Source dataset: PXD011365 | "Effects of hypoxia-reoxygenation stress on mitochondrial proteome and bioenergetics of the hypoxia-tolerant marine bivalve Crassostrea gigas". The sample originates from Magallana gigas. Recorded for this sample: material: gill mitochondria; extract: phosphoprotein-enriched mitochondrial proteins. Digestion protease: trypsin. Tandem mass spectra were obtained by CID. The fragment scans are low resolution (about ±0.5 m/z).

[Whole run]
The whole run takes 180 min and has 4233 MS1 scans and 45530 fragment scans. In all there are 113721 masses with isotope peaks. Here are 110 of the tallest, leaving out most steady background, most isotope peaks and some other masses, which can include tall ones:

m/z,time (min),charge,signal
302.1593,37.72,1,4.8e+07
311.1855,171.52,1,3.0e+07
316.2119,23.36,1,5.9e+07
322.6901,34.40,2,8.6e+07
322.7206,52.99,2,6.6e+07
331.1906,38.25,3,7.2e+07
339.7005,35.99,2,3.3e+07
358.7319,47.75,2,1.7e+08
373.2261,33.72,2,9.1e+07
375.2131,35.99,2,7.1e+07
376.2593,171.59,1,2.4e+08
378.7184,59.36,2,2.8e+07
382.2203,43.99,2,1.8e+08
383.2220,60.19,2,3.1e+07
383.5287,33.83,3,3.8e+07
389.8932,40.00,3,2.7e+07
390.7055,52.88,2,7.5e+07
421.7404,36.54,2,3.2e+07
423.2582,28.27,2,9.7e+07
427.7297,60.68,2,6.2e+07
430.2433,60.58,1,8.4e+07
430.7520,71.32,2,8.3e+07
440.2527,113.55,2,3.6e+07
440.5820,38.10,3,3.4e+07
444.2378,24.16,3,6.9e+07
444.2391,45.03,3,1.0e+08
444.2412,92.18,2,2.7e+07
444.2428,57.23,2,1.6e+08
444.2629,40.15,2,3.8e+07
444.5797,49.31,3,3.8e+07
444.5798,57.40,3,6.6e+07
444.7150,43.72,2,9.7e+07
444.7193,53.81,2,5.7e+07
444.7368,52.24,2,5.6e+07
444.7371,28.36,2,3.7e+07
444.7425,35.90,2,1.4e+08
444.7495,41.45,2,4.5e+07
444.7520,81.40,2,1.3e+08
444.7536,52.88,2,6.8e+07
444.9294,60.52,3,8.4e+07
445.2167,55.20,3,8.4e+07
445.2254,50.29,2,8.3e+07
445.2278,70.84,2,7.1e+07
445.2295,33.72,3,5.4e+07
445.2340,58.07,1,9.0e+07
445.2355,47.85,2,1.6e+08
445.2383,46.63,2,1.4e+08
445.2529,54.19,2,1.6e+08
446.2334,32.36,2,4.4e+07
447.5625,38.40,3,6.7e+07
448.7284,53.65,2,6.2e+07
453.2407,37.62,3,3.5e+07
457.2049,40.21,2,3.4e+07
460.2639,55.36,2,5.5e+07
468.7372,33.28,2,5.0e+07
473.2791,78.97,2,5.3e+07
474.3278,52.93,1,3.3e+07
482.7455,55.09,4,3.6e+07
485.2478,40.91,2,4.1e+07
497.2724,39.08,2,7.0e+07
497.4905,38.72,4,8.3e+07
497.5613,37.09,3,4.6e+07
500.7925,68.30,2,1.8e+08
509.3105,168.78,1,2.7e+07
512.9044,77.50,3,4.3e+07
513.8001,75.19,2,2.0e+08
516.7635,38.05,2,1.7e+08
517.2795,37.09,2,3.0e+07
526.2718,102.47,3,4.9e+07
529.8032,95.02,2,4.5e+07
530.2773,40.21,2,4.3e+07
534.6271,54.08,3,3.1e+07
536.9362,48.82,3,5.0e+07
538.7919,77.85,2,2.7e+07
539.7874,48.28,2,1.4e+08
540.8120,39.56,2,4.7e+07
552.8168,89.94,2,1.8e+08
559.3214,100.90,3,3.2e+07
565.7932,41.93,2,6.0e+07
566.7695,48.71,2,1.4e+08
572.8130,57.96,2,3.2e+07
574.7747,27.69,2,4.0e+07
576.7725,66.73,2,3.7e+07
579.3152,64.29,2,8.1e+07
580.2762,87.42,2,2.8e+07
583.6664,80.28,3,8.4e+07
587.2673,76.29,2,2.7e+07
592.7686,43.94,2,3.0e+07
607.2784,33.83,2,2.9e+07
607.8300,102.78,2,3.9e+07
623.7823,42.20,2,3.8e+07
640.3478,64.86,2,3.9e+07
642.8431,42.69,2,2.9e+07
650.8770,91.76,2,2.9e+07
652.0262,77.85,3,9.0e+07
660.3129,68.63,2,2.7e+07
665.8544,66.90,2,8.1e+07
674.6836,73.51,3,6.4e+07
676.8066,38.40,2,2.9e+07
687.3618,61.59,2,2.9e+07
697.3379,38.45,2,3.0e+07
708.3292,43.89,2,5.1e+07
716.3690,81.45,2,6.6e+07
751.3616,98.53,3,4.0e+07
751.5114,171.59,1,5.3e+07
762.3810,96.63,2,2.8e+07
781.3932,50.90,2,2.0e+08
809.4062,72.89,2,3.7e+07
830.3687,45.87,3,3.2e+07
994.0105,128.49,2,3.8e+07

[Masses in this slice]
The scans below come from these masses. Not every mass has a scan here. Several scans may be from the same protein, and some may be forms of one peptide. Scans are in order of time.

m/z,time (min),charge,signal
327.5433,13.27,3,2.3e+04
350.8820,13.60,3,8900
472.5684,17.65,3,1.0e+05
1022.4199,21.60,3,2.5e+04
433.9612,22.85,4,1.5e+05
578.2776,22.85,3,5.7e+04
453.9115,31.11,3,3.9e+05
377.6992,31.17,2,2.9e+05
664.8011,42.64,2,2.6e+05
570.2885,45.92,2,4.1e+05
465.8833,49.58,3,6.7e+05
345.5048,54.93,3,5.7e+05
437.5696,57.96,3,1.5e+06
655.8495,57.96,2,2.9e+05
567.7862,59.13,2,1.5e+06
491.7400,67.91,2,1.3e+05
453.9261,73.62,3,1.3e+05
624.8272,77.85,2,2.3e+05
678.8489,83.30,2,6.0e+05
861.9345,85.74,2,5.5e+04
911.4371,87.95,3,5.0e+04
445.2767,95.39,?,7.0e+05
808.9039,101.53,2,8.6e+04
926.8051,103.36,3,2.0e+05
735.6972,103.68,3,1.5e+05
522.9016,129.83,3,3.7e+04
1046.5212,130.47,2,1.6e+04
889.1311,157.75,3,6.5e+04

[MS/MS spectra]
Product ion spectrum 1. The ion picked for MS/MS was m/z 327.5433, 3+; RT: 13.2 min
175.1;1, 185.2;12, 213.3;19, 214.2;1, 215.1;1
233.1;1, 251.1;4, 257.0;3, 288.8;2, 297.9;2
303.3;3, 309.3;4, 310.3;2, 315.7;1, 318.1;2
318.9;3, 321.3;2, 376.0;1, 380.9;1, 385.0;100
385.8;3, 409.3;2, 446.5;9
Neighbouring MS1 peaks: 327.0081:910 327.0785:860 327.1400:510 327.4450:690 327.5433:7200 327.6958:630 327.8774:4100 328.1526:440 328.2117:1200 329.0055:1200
Explained peaks:
185.2  a(2)
213.3  b(2)
257.0  y(7)(3+)
385.0  y(7)(2+)
Match: VIPAKPVEK, moderate, 75%; else another sequence or form, very low, 25%
From: MICOS complex subunit MIC60 (A0A8W8IMY3, Magallana gigas), if the peptide is right

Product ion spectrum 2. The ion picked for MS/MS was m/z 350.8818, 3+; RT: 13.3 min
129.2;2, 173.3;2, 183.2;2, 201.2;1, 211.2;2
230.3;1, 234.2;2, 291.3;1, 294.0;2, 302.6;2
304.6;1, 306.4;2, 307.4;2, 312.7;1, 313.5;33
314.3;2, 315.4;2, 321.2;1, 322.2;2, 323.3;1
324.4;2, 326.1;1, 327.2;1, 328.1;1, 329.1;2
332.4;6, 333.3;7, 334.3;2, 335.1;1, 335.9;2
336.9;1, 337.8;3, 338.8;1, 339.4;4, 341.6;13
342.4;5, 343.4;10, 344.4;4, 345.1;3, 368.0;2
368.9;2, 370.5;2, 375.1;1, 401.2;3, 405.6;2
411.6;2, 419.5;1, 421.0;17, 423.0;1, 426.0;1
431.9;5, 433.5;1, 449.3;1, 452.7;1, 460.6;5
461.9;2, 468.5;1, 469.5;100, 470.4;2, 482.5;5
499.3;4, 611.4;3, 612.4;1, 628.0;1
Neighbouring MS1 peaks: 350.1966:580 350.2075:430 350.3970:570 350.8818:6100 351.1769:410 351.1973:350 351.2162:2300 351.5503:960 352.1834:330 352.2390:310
Explained peaks: no ion series assigned
Match: unidentified

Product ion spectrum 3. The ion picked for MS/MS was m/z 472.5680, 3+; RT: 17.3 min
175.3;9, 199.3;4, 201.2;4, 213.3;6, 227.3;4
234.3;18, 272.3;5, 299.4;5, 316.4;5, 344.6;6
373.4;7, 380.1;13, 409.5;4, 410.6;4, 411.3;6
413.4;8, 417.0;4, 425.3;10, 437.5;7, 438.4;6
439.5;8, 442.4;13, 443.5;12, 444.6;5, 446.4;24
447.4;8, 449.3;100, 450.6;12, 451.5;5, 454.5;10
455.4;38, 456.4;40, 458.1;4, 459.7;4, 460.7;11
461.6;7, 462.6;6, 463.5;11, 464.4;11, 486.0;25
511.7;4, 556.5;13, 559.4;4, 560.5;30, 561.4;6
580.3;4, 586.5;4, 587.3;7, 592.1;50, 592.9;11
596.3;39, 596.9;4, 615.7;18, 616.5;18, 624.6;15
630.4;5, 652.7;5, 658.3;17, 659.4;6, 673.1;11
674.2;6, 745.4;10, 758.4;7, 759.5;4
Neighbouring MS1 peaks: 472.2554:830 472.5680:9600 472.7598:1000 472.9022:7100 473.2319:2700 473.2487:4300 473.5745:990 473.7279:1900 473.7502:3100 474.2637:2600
Explained peaks:
175.3  y(3)(2+)
234.3  y(2)
380.1  b(7)(2+)
446.4  y(4)
447.4  y(4) isotope
449.3  y(12)(3+)
486.0  b(9)(2+)
560.5  y(10)(2+)
592.1  b(11)(2+)
624.6  y(11)(2+)
630.4  b(6)
658.3  y(6)
659.4  y(6) isotope
673.1  y(12)(2+)
758.4  b(7)
759.5  b(7) isotope
Match: APQPHVQPDPDSK, very high, 99%
From: Neural proliferation differentiation and control protein 1 (A0A8W8KVE8, Magallana gigas)

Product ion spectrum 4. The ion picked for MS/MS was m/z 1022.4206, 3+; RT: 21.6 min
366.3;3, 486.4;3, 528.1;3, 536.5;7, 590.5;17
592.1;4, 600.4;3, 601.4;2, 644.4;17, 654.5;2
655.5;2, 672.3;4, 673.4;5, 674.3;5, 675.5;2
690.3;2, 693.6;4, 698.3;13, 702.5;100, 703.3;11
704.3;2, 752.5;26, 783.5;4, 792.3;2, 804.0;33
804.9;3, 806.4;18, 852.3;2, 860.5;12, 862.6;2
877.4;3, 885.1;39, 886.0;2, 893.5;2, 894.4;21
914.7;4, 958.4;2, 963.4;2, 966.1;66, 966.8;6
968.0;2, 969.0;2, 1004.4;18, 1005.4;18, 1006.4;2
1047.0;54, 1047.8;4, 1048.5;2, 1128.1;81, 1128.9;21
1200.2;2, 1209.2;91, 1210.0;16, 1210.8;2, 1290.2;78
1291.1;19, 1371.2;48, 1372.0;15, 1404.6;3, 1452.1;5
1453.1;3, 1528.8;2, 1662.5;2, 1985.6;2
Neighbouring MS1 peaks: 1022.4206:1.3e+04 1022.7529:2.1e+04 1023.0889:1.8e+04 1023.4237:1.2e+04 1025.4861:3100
Explained peaks: no ion series assigned
Match: not identified

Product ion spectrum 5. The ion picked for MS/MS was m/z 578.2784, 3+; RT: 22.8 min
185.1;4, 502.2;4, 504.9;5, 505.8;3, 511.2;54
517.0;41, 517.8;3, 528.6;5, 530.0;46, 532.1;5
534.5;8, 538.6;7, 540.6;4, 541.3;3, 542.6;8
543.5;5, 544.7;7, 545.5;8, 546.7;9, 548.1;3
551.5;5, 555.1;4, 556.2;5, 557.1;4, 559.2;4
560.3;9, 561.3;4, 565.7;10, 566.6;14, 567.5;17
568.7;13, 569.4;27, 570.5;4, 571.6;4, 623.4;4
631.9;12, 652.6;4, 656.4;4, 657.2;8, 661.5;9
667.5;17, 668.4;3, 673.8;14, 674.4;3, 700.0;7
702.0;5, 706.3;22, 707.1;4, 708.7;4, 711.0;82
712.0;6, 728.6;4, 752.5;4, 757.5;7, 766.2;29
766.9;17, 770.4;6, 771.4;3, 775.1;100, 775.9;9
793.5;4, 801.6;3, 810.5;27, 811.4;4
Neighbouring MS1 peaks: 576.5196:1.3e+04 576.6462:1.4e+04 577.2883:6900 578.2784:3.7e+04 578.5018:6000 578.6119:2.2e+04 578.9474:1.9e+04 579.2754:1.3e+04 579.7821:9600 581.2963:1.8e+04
Explained peaks:
185.1  b(2)
502.2  y(7)(2+)
517.0  y(12)(3+)
530.0  b(13)(3+)
631.9  y(9)(2+)
661.5  b(11)(2+)
667.5  y(10)(2+)
711.0  y(11)(2+)
775.1  y(12)(2+)
810.5  y(13)(2+)
Match: LAQSAQMYHYQHQK, high, 95%
From: Neural proliferation differentiation and control protein 1 (A0A8W8KVE8, Magallana gigas)

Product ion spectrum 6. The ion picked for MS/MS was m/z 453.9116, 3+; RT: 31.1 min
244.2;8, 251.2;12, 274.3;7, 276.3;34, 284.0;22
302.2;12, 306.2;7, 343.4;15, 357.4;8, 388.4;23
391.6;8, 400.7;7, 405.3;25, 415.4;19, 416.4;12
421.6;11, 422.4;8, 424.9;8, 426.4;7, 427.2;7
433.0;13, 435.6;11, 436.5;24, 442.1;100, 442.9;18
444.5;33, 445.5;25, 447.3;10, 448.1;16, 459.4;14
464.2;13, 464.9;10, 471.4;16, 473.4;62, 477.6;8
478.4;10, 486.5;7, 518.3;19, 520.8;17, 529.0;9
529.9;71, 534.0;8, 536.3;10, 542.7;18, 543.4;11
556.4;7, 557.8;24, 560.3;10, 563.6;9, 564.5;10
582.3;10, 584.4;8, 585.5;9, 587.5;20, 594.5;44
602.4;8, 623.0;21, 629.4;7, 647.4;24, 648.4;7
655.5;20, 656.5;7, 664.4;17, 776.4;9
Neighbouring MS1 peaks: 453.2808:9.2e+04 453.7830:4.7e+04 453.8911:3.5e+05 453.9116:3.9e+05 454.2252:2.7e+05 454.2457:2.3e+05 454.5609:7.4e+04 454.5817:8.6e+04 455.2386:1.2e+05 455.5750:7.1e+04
Explained peaks:
276.3  y(2)
357.4  b(6)(2+)
405.3  y(3)
471.4  b(4)
478.4  b(8)(2+)
518.3  y(4)
584.4  b(5)
602.4  y(10)(2+)
629.4  y(5)-H2O
647.4  y(5)
648.4  y(5) isotope
776.4  y(6)
Match: RGEKLEELETR, very high, 99%
From: Vesicle-associated membrane protein 7A (CGI_10027716, K1Q3E8, Magallana gigas)

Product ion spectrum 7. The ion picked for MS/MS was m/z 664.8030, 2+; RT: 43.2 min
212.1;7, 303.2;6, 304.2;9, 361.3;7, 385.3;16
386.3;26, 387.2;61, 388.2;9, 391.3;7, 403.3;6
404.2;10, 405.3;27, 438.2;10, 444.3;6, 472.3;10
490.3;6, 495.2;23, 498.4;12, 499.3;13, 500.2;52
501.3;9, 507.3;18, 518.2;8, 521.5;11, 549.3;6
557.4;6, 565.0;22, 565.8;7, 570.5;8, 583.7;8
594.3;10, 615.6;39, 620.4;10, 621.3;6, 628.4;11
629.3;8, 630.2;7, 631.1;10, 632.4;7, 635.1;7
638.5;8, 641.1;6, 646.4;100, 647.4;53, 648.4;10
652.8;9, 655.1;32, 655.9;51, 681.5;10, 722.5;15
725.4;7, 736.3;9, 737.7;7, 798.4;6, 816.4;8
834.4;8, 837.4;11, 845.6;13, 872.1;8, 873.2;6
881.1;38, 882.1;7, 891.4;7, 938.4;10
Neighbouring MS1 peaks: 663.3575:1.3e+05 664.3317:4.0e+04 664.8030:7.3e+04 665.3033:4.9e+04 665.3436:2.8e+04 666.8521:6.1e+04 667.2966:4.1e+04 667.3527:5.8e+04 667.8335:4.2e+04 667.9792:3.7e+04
Explained peaks:
391.3  b(4)
438.2  y(3)
495.2  y(4)
594.3  y(5)
646.4  b(7)-H2O
647.4  b(7)-H2O isotope
655.9  precursor-H2O(2+)
736.3  y(7)
816.4  b(9)-H2O
834.4  b(9)
837.4  y(8)
891.4  b(10)
938.4  y(9)
Match: STMATTAAVGC(+57.02)MK, very high, 99%
From: Tetraspanin (CGI_10009478, K1Q8A5, Magallana gigas)

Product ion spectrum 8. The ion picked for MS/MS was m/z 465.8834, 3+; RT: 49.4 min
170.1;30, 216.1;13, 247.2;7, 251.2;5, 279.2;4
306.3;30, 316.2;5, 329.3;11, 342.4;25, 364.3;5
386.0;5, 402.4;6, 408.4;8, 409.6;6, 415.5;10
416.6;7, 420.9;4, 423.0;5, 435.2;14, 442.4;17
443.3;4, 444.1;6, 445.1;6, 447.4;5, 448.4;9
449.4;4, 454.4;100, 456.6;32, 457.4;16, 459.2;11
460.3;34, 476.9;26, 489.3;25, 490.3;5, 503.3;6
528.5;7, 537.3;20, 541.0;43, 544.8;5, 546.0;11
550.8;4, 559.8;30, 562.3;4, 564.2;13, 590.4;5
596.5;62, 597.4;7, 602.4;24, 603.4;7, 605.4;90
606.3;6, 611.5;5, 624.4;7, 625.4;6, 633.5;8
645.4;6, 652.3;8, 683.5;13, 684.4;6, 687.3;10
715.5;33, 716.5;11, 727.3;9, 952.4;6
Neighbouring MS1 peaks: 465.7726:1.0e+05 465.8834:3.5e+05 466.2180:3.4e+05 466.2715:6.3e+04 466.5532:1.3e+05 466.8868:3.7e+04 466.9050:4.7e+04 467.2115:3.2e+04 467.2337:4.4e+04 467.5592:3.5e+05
Explained peaks:
306.3  y(2)
316.2  b(2)
364.3  y(5)(2+)
435.2  y(3)
444.1  b(3)
460.3  precursor-H2O(3+)
476.9  y(7)(2+)
541.0  y(8)(2+)
546.0  b(8)(2+)
564.2  y(4)
596.5  y(9)-H2O(2+)
602.4  b(9)-H2O(2+)
605.4  y(9)(2+)
611.5  b(9)(2+)
727.3  y(5)
952.4  y(7)
Match: WEKPQYEEMR, very high, 99%
From: 60S ribosomal protein L10 (A0A8W8MWQ2, Magallana gigas)

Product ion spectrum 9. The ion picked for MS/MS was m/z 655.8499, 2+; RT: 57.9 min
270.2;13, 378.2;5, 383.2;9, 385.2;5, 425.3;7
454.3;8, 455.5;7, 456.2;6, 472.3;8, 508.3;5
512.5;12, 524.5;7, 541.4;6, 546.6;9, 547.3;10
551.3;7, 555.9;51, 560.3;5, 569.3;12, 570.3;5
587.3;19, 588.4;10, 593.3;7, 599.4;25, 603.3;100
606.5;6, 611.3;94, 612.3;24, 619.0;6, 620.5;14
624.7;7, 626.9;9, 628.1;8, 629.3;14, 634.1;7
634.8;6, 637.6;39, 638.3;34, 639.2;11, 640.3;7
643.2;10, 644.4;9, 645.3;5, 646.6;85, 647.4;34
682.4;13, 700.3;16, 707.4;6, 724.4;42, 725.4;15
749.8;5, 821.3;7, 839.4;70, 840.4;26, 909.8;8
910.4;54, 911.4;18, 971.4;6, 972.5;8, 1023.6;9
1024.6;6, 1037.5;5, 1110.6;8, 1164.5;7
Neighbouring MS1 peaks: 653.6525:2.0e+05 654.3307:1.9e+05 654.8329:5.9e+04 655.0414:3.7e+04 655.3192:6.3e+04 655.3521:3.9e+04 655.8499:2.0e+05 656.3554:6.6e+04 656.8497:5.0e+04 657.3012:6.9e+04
Explained peaks:
270.2  b(3)-H2O
383.2  b(4)-H2O
385.2  y(3)
454.3  b(5)-H2O
472.3  b(5)
512.5  y(9)(2+)
555.9  y(10)(2+)
569.3  b(6)-H2O
587.3  b(6)
593.3  y(5)-H2O
599.4  y(11)(2+)
611.3  y(5)
612.3  y(5) isotope
646.6  precursor-H2O(2+)
682.4  b(7)-H2O
700.3  b(7)
707.4  y(6)-NH3
724.4  y(6)
725.4  y(6) isotope
821.3  y(7)-H2O
839.4  y(7)
840.4  y(7) isotope
910.4  y(8)
911.4  y(8) isotope
1023.6  y(9)
1024.6  y(9) isotope
1110.6  y(10)
1164.5  b(11)
Match: LSSLADLPETHK, very high, 99%
From: Short-chain specific acyl-CoA dehydrogenase, mitochondrial (A0A8W8KE07, Magallana gigas)

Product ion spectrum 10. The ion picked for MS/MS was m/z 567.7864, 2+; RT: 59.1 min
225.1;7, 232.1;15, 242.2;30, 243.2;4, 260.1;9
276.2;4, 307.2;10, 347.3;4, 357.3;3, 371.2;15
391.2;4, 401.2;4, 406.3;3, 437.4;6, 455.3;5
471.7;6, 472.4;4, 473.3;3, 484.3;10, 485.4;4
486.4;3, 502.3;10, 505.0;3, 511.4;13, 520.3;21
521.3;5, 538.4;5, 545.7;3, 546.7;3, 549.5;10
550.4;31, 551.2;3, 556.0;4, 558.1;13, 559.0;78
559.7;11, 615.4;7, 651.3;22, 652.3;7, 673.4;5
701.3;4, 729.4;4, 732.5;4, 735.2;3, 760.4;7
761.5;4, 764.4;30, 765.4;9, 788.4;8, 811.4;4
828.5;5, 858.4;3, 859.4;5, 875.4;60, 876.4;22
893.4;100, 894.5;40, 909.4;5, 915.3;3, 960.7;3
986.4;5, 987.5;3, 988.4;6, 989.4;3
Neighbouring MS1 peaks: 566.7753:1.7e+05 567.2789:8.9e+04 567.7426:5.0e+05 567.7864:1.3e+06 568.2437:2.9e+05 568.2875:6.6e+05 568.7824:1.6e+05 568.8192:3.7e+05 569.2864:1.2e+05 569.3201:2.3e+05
Explained peaks:
225.1  b(2)-NH3
242.2  b(2)
307.2  y(2)
371.2  b(3)
406.3  y(3)
484.3  b(4)
485.4  b(4) isotope
502.3  y(8)-H2O(2+) or y(4)-H2O
511.4  y(8)(2+)
520.3  y(4)
521.3  y(4) isotope
559.0  precursor-H2O(2+)
615.4  b(5)
651.3  y(5)
652.3  y(5) isotope
701.3  a(6)
729.4  b(6)
764.4  y(6)
765.4  y(6) isotope
811.4  b(7)-NH3
828.5  b(7)
893.4  y(7)
894.5  y(7) isotope
988.4  b(8)
989.4  b(8) isotope
Match: LQELMNVC(+57.02)K, very high, 99%
From: MICOS complex subunit MIC60 (A0A8W8IMY3, Magallana gigas)

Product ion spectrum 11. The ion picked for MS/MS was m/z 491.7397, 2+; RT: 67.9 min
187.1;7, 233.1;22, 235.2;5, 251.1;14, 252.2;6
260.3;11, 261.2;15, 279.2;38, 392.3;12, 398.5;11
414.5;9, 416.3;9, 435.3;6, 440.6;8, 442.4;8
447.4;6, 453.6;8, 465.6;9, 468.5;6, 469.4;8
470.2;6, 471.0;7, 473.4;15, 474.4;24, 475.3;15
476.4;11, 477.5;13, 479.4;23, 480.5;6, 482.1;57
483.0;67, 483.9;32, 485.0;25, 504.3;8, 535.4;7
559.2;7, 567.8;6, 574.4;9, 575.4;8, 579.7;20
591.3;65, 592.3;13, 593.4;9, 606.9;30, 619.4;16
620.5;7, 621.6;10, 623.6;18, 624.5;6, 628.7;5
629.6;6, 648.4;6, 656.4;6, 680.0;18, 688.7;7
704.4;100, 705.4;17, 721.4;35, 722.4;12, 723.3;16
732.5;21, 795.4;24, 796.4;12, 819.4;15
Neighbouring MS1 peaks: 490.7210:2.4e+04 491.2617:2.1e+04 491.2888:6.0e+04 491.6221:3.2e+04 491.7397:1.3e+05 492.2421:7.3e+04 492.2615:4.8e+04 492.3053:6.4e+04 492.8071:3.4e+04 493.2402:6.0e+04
Explained peaks:
251.1  a(2)
260.3  y(2)
261.2  b(2)-H2O
279.2  b(2)
392.3  b(3)
483.0  precursor-H2O(2+)
504.3  y(4)
574.4  y(5)-NH3
591.3  y(5)
592.3  y(5) isotope
704.4  y(6)
705.4  y(6) isotope
723.3  b(6)
819.4  y(7)
Match: YDISEDLK, very high, 98%
From: Dipeptidyl peptidase 4 (A0A8W8KRD3, Magallana gigas)

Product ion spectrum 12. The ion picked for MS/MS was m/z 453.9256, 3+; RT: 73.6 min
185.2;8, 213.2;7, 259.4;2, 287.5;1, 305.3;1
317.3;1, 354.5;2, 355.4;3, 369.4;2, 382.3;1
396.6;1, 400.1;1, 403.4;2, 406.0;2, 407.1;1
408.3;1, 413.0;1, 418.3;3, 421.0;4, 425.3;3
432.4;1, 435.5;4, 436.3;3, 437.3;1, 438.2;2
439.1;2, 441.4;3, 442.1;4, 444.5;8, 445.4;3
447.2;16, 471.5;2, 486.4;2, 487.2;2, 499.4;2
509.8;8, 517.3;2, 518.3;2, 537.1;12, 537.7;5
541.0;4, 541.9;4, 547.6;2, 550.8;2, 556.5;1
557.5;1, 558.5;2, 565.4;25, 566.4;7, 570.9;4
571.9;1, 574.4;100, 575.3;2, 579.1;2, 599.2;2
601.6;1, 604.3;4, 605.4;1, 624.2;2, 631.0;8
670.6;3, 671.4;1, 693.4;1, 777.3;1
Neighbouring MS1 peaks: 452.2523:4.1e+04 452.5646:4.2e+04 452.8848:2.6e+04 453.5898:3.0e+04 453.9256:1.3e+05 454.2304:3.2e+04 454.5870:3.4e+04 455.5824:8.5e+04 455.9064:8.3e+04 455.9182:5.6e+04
Explained peaks:
185.2  a(2)
213.2  b(2)
418.3  y(4)
444.5  y(8)-H2O(2+)
509.8  y(9)(2+)
565.4  y(5)
574.4  y(10)(2+)
631.0  y(11)(2+)
Match: VIELKPDFTAAR, very high, 99%
From: J domain-containing protein (A0A8W8IU06, Magallana gigas)

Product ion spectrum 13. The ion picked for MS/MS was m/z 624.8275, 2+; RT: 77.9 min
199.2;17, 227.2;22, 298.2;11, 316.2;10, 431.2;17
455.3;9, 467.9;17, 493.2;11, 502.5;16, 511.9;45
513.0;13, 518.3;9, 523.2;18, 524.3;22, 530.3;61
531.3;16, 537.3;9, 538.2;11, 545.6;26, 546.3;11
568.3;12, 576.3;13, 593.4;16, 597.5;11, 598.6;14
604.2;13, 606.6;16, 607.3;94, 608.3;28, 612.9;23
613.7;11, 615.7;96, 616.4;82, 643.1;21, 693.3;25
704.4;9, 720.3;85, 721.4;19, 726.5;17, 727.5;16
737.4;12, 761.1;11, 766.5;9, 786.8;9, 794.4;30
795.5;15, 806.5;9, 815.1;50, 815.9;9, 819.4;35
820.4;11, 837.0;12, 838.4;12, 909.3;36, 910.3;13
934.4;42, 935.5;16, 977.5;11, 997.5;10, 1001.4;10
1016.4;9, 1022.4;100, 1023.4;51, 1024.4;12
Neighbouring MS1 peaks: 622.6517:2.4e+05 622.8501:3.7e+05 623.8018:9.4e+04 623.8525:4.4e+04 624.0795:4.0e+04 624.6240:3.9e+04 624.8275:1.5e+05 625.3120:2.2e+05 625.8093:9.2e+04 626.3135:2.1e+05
Explained peaks:
199.2  a(2)
227.2  b(2)
455.3  b(4)
511.9  y(9)(2+)
523.2  y(4)
568.3  y(10)(2+)
615.7  precursor-H2O(2+)
693.3  y(6)
726.5  b(7)
794.4  y(7)
795.5  y(7) isotope
909.3  y(8)
910.3  y(8) isotope
1001.4  b(9)
1022.4  y(9)
1023.4  y(9) isotope
Match: IIIDTGLDC(+57.02)TK, very high, 99%
From: Uncharacterized protein (A0A8W8JFW4, Magallana gigas)

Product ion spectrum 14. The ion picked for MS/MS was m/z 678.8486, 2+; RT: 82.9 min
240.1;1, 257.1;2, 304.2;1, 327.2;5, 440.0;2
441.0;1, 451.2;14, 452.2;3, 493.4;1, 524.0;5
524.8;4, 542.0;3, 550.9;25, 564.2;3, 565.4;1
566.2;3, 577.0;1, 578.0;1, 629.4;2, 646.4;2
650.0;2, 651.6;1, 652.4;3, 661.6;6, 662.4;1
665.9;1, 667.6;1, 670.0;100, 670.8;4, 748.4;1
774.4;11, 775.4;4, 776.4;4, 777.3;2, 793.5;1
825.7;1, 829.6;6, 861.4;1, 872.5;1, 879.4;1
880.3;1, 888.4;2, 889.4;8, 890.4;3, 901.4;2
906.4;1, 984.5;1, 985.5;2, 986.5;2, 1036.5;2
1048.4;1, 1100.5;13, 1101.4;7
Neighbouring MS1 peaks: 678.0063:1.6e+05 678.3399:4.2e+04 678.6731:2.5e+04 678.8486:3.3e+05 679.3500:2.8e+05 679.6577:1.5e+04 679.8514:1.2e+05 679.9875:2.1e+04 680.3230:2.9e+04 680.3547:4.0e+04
Explained peaks:
257.1  b(2)
451.2  y(3)
550.9  y(9)(2+)
564.2  y(4)
565.4  y(4) isotope
566.2  b(5)-NH3
670.0  precursor-H2O(2+)
774.4  y(6)
889.4  b(8)-NH3
890.4  b(8)-NH3 isotope
985.5  y(8)-H2O
1100.5  y(9)
1101.4  y(9) isotope
Match: QQPDNPLIFER, very high, 99%
From: Carbonic anhydrase (CGI_10017509, K1QML6, Magallana gigas)

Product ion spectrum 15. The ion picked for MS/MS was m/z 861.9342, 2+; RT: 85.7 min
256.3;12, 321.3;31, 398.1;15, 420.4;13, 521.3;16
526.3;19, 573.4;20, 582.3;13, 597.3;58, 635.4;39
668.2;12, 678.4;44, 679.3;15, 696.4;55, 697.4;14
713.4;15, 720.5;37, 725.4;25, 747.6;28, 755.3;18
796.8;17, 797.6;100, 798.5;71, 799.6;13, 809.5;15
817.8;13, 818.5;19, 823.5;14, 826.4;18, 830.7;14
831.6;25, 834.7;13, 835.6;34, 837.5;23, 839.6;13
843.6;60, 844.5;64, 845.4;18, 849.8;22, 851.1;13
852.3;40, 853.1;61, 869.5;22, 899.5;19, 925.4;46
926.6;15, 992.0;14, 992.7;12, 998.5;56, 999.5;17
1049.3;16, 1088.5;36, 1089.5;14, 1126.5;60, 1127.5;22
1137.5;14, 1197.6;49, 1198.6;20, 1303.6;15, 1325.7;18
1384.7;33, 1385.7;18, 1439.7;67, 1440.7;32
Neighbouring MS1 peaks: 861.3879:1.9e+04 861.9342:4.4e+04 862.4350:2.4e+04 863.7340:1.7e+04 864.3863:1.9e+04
Explained peaks:
256.3  a(2)
321.3  y(3)
420.4  y(4)
521.3  y(5)
526.3  b(4)
597.3  b(5)
635.4  y(6)
720.5  y(13)(2+)
725.4  b(6)
826.4  a(7)
837.5  b(7)-NH3
853.1  precursor-H2O(2+)
869.5  y(8)
925.4  b(8)
926.6  b(8) isotope
998.5  y(9)
999.5  y(9) isotope
1088.5  b(9)
1089.5  b(9) isotope
1126.5  y(10)
1127.5  y(10) isotope
1197.6  y(11)
1198.6  y(11) isotope
1303.6  b(11)
1325.7  y(12)
1384.7  b(12)-H2O
1385.7  b(12)-H2O isotope
1439.7  y(13)
1440.7  y(13) isotope
Match: (+57.02)-ILNQAQEAYNTVSSK, moderate, 70%; else another sequence or form, very low, 30%
From: MICOS complex subunit MIC60 (A0A8W8IMY3, Magallana gigas), if the peptide is right

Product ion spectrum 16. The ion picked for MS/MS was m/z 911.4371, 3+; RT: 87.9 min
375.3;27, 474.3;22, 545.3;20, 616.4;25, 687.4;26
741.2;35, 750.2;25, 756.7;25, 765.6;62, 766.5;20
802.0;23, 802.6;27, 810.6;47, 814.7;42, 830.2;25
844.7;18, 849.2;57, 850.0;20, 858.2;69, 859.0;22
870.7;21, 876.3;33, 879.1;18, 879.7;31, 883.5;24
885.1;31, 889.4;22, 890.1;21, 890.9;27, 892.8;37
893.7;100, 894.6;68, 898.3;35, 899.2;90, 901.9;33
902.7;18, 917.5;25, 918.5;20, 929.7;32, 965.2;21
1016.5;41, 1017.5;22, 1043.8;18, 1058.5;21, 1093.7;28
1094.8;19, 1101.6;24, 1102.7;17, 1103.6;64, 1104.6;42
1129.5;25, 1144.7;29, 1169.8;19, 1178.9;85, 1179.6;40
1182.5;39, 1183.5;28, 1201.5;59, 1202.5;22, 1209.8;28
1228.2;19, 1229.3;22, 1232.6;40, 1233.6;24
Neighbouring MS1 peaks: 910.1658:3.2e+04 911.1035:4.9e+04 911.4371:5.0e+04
Explained peaks: no ion series assigned
Match: unidentified

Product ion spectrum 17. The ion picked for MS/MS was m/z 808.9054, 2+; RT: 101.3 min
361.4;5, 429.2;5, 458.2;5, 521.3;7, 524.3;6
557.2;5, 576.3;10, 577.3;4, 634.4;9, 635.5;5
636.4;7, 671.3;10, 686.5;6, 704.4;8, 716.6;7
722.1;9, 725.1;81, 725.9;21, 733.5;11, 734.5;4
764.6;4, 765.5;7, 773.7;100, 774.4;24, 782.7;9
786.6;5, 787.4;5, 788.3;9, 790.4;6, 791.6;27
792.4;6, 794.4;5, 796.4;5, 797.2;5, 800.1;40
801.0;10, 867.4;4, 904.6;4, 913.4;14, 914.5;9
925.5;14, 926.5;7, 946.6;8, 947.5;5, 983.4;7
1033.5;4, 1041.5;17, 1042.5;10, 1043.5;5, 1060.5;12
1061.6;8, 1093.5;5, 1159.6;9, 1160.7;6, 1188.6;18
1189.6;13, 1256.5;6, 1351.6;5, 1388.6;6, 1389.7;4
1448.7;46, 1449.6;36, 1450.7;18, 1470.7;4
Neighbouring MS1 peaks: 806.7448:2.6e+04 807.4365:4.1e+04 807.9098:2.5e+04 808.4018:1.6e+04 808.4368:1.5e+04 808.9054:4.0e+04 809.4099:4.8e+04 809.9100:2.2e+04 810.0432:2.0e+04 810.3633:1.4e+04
Explained peaks:
429.2  b(4)
521.3  y(8)(2+)
524.3  y(4)
576.3  b(5)
577.3  b(5) isotope
671.3  y(5)
704.4  b(6)
725.1  y(11)(2+)
773.7  y(12)(2+)
790.4  a(7)
800.1  precursor-H2O(2+)
913.4  y(7)
914.5  y(7) isotope
1041.5  y(8)
1042.5  y(8) isotope
1093.5  b(9)
1188.6  y(9)
1189.6  y(9) isotope
1256.5  b(10)
1351.6  y(10)
1448.7  y(11)
1449.6  y(11) isotope
1470.7  b(12)
Match: APPYFQNQFYTLK, very high, 99%
From: Glucose-methanol-choline oxidoreductase N-terminal domain-containing protein (A0A8W8J231, Magallana gigas)

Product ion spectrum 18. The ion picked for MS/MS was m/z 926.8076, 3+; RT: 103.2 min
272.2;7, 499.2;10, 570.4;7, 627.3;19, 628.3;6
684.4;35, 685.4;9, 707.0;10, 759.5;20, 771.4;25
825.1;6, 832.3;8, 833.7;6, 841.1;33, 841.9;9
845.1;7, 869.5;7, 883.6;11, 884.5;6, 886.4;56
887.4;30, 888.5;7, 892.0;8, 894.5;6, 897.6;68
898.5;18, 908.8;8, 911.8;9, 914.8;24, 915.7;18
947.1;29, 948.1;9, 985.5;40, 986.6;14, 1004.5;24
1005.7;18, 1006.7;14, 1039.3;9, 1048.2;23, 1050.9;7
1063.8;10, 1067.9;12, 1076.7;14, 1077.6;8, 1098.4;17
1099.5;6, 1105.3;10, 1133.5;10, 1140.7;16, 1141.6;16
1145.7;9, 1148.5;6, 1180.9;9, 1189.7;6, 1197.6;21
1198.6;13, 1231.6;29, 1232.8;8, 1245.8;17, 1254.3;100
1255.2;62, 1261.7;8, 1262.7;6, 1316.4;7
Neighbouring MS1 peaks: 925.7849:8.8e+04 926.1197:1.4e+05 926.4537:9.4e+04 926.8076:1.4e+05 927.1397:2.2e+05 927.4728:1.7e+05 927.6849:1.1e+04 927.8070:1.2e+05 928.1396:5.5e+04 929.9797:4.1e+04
Explained peaks:
759.5  b(12)(2+)
771.4  y(7)
841.1  b(13)(2+) or b(6)
869.5  y(8)-NH3
886.4  y(8)
887.4  y(8) isotope
897.6  b(14)(2+)
911.8  y(16)(2+)
947.1  b(15)(2+)
985.5  y(9)
986.6  y(9) isotope
1004.5  b(16)(2+)
1261.7  y(11)
1262.7  y(11) isotope
Match: M(+15.99)FM(+15.99)DQRDPDVHIYIVDNGIVKIK, moderate, 80%; else HGLDM(+15.99)NSLNDRLLGIGQDKSVINPR, very low, 5%
More than one peptide fits the precursor and some of the fragments.
From: Uncharacterized protein (A0A8W8M8G1, Magallana gigas), if the peptide is right

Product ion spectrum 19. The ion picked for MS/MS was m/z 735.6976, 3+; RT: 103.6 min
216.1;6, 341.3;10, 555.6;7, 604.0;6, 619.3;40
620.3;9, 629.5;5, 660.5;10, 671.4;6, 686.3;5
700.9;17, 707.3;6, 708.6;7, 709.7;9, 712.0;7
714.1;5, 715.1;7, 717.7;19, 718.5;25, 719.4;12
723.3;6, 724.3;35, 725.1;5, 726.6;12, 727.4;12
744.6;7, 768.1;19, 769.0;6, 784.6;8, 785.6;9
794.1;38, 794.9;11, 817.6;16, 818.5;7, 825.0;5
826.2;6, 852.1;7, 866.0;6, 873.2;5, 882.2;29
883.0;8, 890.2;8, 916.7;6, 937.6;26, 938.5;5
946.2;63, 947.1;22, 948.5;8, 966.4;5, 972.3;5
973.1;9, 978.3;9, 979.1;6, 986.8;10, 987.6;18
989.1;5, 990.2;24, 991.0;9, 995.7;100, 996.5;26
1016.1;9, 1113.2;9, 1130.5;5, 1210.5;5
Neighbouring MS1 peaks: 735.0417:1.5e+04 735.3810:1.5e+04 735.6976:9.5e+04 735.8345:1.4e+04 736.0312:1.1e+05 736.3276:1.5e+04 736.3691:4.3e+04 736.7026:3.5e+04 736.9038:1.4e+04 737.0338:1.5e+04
Explained peaks:
216.1  b(2)
604.0  y(10)(2+)
619.3  y(5)
620.3  y(5) isotope
660.5  y(11)(2+)
671.4  b(6)
717.7  y(12)(2+)
718.5  y(6)
719.4  y(6) isotope
768.1  y(13)(2+)
794.1  b(14)(2+)
817.6  y(14)(2+)
882.2  y(15)(2+)
946.2  y(16)(2+)
995.7  y(17)(2+)
1016.1  b(18)(2+)
1130.5  b(10)
Match: SQVQEVTNIMKDNVDEISR, very high, 99%
From: Vesicle-associated membrane protein 7A (CGI_10027716, K1Q3E8, Magallana gigas)

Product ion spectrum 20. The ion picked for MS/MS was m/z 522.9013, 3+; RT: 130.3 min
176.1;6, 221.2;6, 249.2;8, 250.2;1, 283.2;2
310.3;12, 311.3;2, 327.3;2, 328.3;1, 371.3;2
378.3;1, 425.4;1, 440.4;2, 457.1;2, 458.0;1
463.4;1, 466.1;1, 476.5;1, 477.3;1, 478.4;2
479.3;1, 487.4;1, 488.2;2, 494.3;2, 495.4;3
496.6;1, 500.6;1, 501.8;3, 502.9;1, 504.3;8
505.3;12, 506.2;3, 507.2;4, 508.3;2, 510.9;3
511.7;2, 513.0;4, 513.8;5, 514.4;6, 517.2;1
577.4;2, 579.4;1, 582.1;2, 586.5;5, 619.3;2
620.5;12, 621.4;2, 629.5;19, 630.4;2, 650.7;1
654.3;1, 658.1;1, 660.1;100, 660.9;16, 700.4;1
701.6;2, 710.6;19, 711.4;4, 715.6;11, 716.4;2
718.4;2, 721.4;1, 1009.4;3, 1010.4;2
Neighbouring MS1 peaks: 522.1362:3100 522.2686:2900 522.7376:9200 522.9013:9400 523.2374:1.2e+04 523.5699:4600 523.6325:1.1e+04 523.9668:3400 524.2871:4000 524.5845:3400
Explained peaks:
221.2  a(2)
249.2  b(2)
310.3  y(2) or y(5)(2+)
457.1  y(7)(2+)
507.2  b(4)-H2O
577.4  y(9)-H2O(2+)
586.5  y(9)(2+)
620.5  b(10)-H2O(2+)
629.5  b(10)(2+)
660.1  y(10)(2+)
710.6  y(11)(2+)
Match: FTFEEFFGHDYK, very high, 99%
From: Dipeptidyl peptidase 4 (A0A8W8KRD3, Magallana gigas)

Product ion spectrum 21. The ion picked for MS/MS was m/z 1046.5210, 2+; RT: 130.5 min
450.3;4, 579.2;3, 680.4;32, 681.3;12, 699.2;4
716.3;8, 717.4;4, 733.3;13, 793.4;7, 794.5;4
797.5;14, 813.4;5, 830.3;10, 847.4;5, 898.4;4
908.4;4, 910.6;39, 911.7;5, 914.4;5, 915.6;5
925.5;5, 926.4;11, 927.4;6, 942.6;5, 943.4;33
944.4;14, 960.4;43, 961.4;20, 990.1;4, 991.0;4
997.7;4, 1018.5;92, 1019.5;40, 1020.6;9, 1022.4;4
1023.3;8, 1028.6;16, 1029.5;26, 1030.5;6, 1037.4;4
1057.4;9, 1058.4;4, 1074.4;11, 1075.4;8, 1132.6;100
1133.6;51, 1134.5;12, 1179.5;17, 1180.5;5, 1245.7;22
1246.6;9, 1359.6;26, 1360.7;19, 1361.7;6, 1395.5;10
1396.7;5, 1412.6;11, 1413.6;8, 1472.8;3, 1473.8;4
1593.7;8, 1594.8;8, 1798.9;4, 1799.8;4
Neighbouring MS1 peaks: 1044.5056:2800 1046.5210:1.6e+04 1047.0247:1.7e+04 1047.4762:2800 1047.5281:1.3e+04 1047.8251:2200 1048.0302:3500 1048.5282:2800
Explained peaks:
450.3  y(4)
579.2  y(5)
680.4  y(6)
681.3  y(6) isotope
716.3  b(6)-NH3
717.4  b(6)-NH3 isotope
733.3  b(6)
793.4  y(7)
794.5  y(7) isotope
830.3  b(7)-NH3
847.4  b(7)
915.6  y(16)(2+)
943.4  b(8)-NH3
944.4  b(8)-NH3 isotope
960.4  b(8)
961.4  b(8) isotope
1018.5  y(9)
1019.5  y(9) isotope
1037.4  precursor-H2O(2+)
1057.4  b(9)-NH3
1058.4  b(9)-NH3 isotope
1074.4  b(9)
1075.4  b(9) isotope
1132.6  y(10)
1133.6  y(10) isotope
1245.7  y(11)
1246.6  y(11) isotope
1359.6  y(12)
1360.7  y(12) isotope
1412.6  b(12)
1413.6  b(12) isotope
1472.8  y(13)
1473.8  y(13) isotope
1798.9  b(16)
1799.8  b(16) isotope
Match: DFENNLNINPQITEGVFK, very high, 99%
From: Glucose-methanol-choline oxidoreductase N-terminal domain-containing protein (A0A8W8J231, Magallana gigas)

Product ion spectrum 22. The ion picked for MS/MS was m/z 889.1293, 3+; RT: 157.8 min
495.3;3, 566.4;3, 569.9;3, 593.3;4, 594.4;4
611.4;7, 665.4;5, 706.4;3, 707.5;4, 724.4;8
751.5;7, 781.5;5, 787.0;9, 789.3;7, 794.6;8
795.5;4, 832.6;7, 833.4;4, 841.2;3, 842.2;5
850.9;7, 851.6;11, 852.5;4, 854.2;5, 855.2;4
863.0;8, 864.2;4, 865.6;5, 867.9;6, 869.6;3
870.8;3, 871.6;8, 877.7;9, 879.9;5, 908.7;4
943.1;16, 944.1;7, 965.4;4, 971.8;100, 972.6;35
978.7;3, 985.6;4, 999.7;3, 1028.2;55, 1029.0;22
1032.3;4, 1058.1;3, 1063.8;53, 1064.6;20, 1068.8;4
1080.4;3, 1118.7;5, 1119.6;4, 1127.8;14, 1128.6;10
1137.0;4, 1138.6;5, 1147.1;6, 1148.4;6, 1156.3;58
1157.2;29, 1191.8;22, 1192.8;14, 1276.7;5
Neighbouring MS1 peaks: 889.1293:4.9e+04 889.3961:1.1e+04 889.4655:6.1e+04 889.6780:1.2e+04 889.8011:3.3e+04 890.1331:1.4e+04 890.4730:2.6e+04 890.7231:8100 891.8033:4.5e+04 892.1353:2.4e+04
Explained peaks:
611.4  b(7)
665.4  y(5)
724.4  b(8)
751.5  y(12)(2+)
781.5  b(9)
787.0  y(13)(2+)
794.6  y(6)
795.5  y(6) isotope
877.7  y(15)-H2O(2+) or b(10)-NH3
943.1  y(16)(2+)
971.8  y(17)(2+)
978.7  y(8)
1028.2  y(18)(2+)
1063.8  y(19)(2+)
1127.8  y(20)(2+)
1138.6  y(9)
1156.3  y(21)(2+)
1191.8  y(22)(2+)
1276.7  y(24)(2+)
Match: IGIAGQALGIAQASFEC(+57.02)AIEYAQKR, very high, 99%
From: Short-chain specific acyl-CoA dehydrogenase, mitochondrial (A0A8W8KE07, Magallana gigas)

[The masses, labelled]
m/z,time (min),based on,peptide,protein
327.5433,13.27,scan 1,VIPAKPVEK (uncertain),"MICOS complex subunit MIC60 (A0A8W8IMY3), if the peptide is right"
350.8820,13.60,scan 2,no label,-
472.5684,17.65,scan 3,APQPHVQPDPDSK,Neural proliferation differentiation and control protein 1 (A0A8W8KVE8)
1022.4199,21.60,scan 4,no label,-
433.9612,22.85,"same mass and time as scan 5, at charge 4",LAQSAQMYHYQHQK,Neural proliferation differentiation and control protein 1 (A0A8W8KVE8)
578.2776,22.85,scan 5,LAQSAQMYHYQHQK,Neural proliferation differentiation and control protein 1 (A0A8W8KVE8)
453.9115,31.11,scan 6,RGEKLEELETR,Vesicle-associated membrane protein 7A (K1Q3E8)
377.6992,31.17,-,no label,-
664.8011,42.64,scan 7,STMATTAAVGC(+57.02)MK,Tetraspanin (K1Q8A5)
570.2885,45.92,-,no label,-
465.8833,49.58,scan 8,WEKPQYEEMR,60S ribosomal protein L10 (A0A8W8MWQ2)
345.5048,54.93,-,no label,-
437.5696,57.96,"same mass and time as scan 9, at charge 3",LSSLADLPETHK,"Short-chain specific acyl-CoA dehydrogenase, mitochondrial (A0A8W8KE07)"
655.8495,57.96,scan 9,LSSLADLPETHK,"Short-chain specific acyl-CoA dehydrogenase, mitochondrial (A0A8W8KE07)"
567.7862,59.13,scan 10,LQELMNVC(+57.02)K,MICOS complex subunit MIC60 (A0A8W8IMY3)
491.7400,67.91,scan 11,YDISEDLK,Dipeptidyl peptidase 4 (A0A8W8KRD3)
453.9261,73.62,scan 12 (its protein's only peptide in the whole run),VIELKPDFTAAR,J domain-containing protein (A0A8W8IU06) (rests on one peptide)
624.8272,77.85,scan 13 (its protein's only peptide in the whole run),IIIDTGLDC(+57.02)TK,Uncharacterized protein (A0A8W8JFW4) (rests on one peptide)
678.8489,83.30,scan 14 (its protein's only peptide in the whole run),QQPDNPLIFER,Carbonic anhydrase (K1QML6) (rests on one peptide)
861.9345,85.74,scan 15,(+57.02)-ILNQAQEAYNTVSSK (uncertain),"MICOS complex subunit MIC60 (A0A8W8IMY3), if the peptide is right"
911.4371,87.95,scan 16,no label,-
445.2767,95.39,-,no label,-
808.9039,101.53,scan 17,APPYFQNQFYTLK,Glucose-methanol-choline oxidoreductase N-terminal domain-containing protein (A0A8W8J231)
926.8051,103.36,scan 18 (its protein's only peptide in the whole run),M(+15.99)FM(+15.99)DQRDPDVHIYIVDNGIVKIK (uncertain),"Uncharacterized protein (A0A8W8M8G1), if the peptide is right (rests on one peptide)"
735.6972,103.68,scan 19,SQVQEVTNIMKDNVDEISR,Vesicle-associated membrane protein 7A (K1Q3E8)
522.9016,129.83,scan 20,FTFEEFFGHDYK,Dipeptidyl peptidase 4 (A0A8W8KRD3)
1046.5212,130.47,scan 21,DFENNLNINPQITEGVFK,Glucose-methanol-choline oxidoreductase N-terminal domain-containing protein (A0A8W8J231)
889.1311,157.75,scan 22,IGIAGQALGIAQASFEC(+57.02)AIEYAQKR,"Short-chain specific acyl-CoA dehydrogenase, mitochondrial (A0A8W8KE07)"

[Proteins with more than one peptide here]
- Scans 3 and 5: 2 peptides of Neural proliferation differentiation and control protein 1 (A0A8W8KVE8, Magallana gigas). These scans cover residues 103-115 and 188-201 of its 274 residues.
- Scans 6 and 19: 2 peptides of Vesicle-associated membrane protein 7A (CGI_10027716, K1Q3E8, Magallana gigas). These scans cover residues 429-458 of its 512 residues.
- Scans 9 and 22: 2 peptides of Short-chain specific acyl-CoA dehydrogenase, mitochondrial (A0A8W8KE07, Magallana gigas). These scans cover residues 46-57 and 291-315 of its 431 residues.
- Scans 11 and 20: 2 peptides of Dipeptidyl peptidase 4 (A0A8W8KRD3, Magallana gigas). These scans cover residues 62-73 and 123-130 of its 813 residues.
- Scans 17 and 21: 2 peptides of Glucose-methanol-choline oxidoreductase N-terminal domain-containing protein (A0A8W8J231, Magallana gigas). These scans cover residues 381-393 and 401-418 of its 607 residues.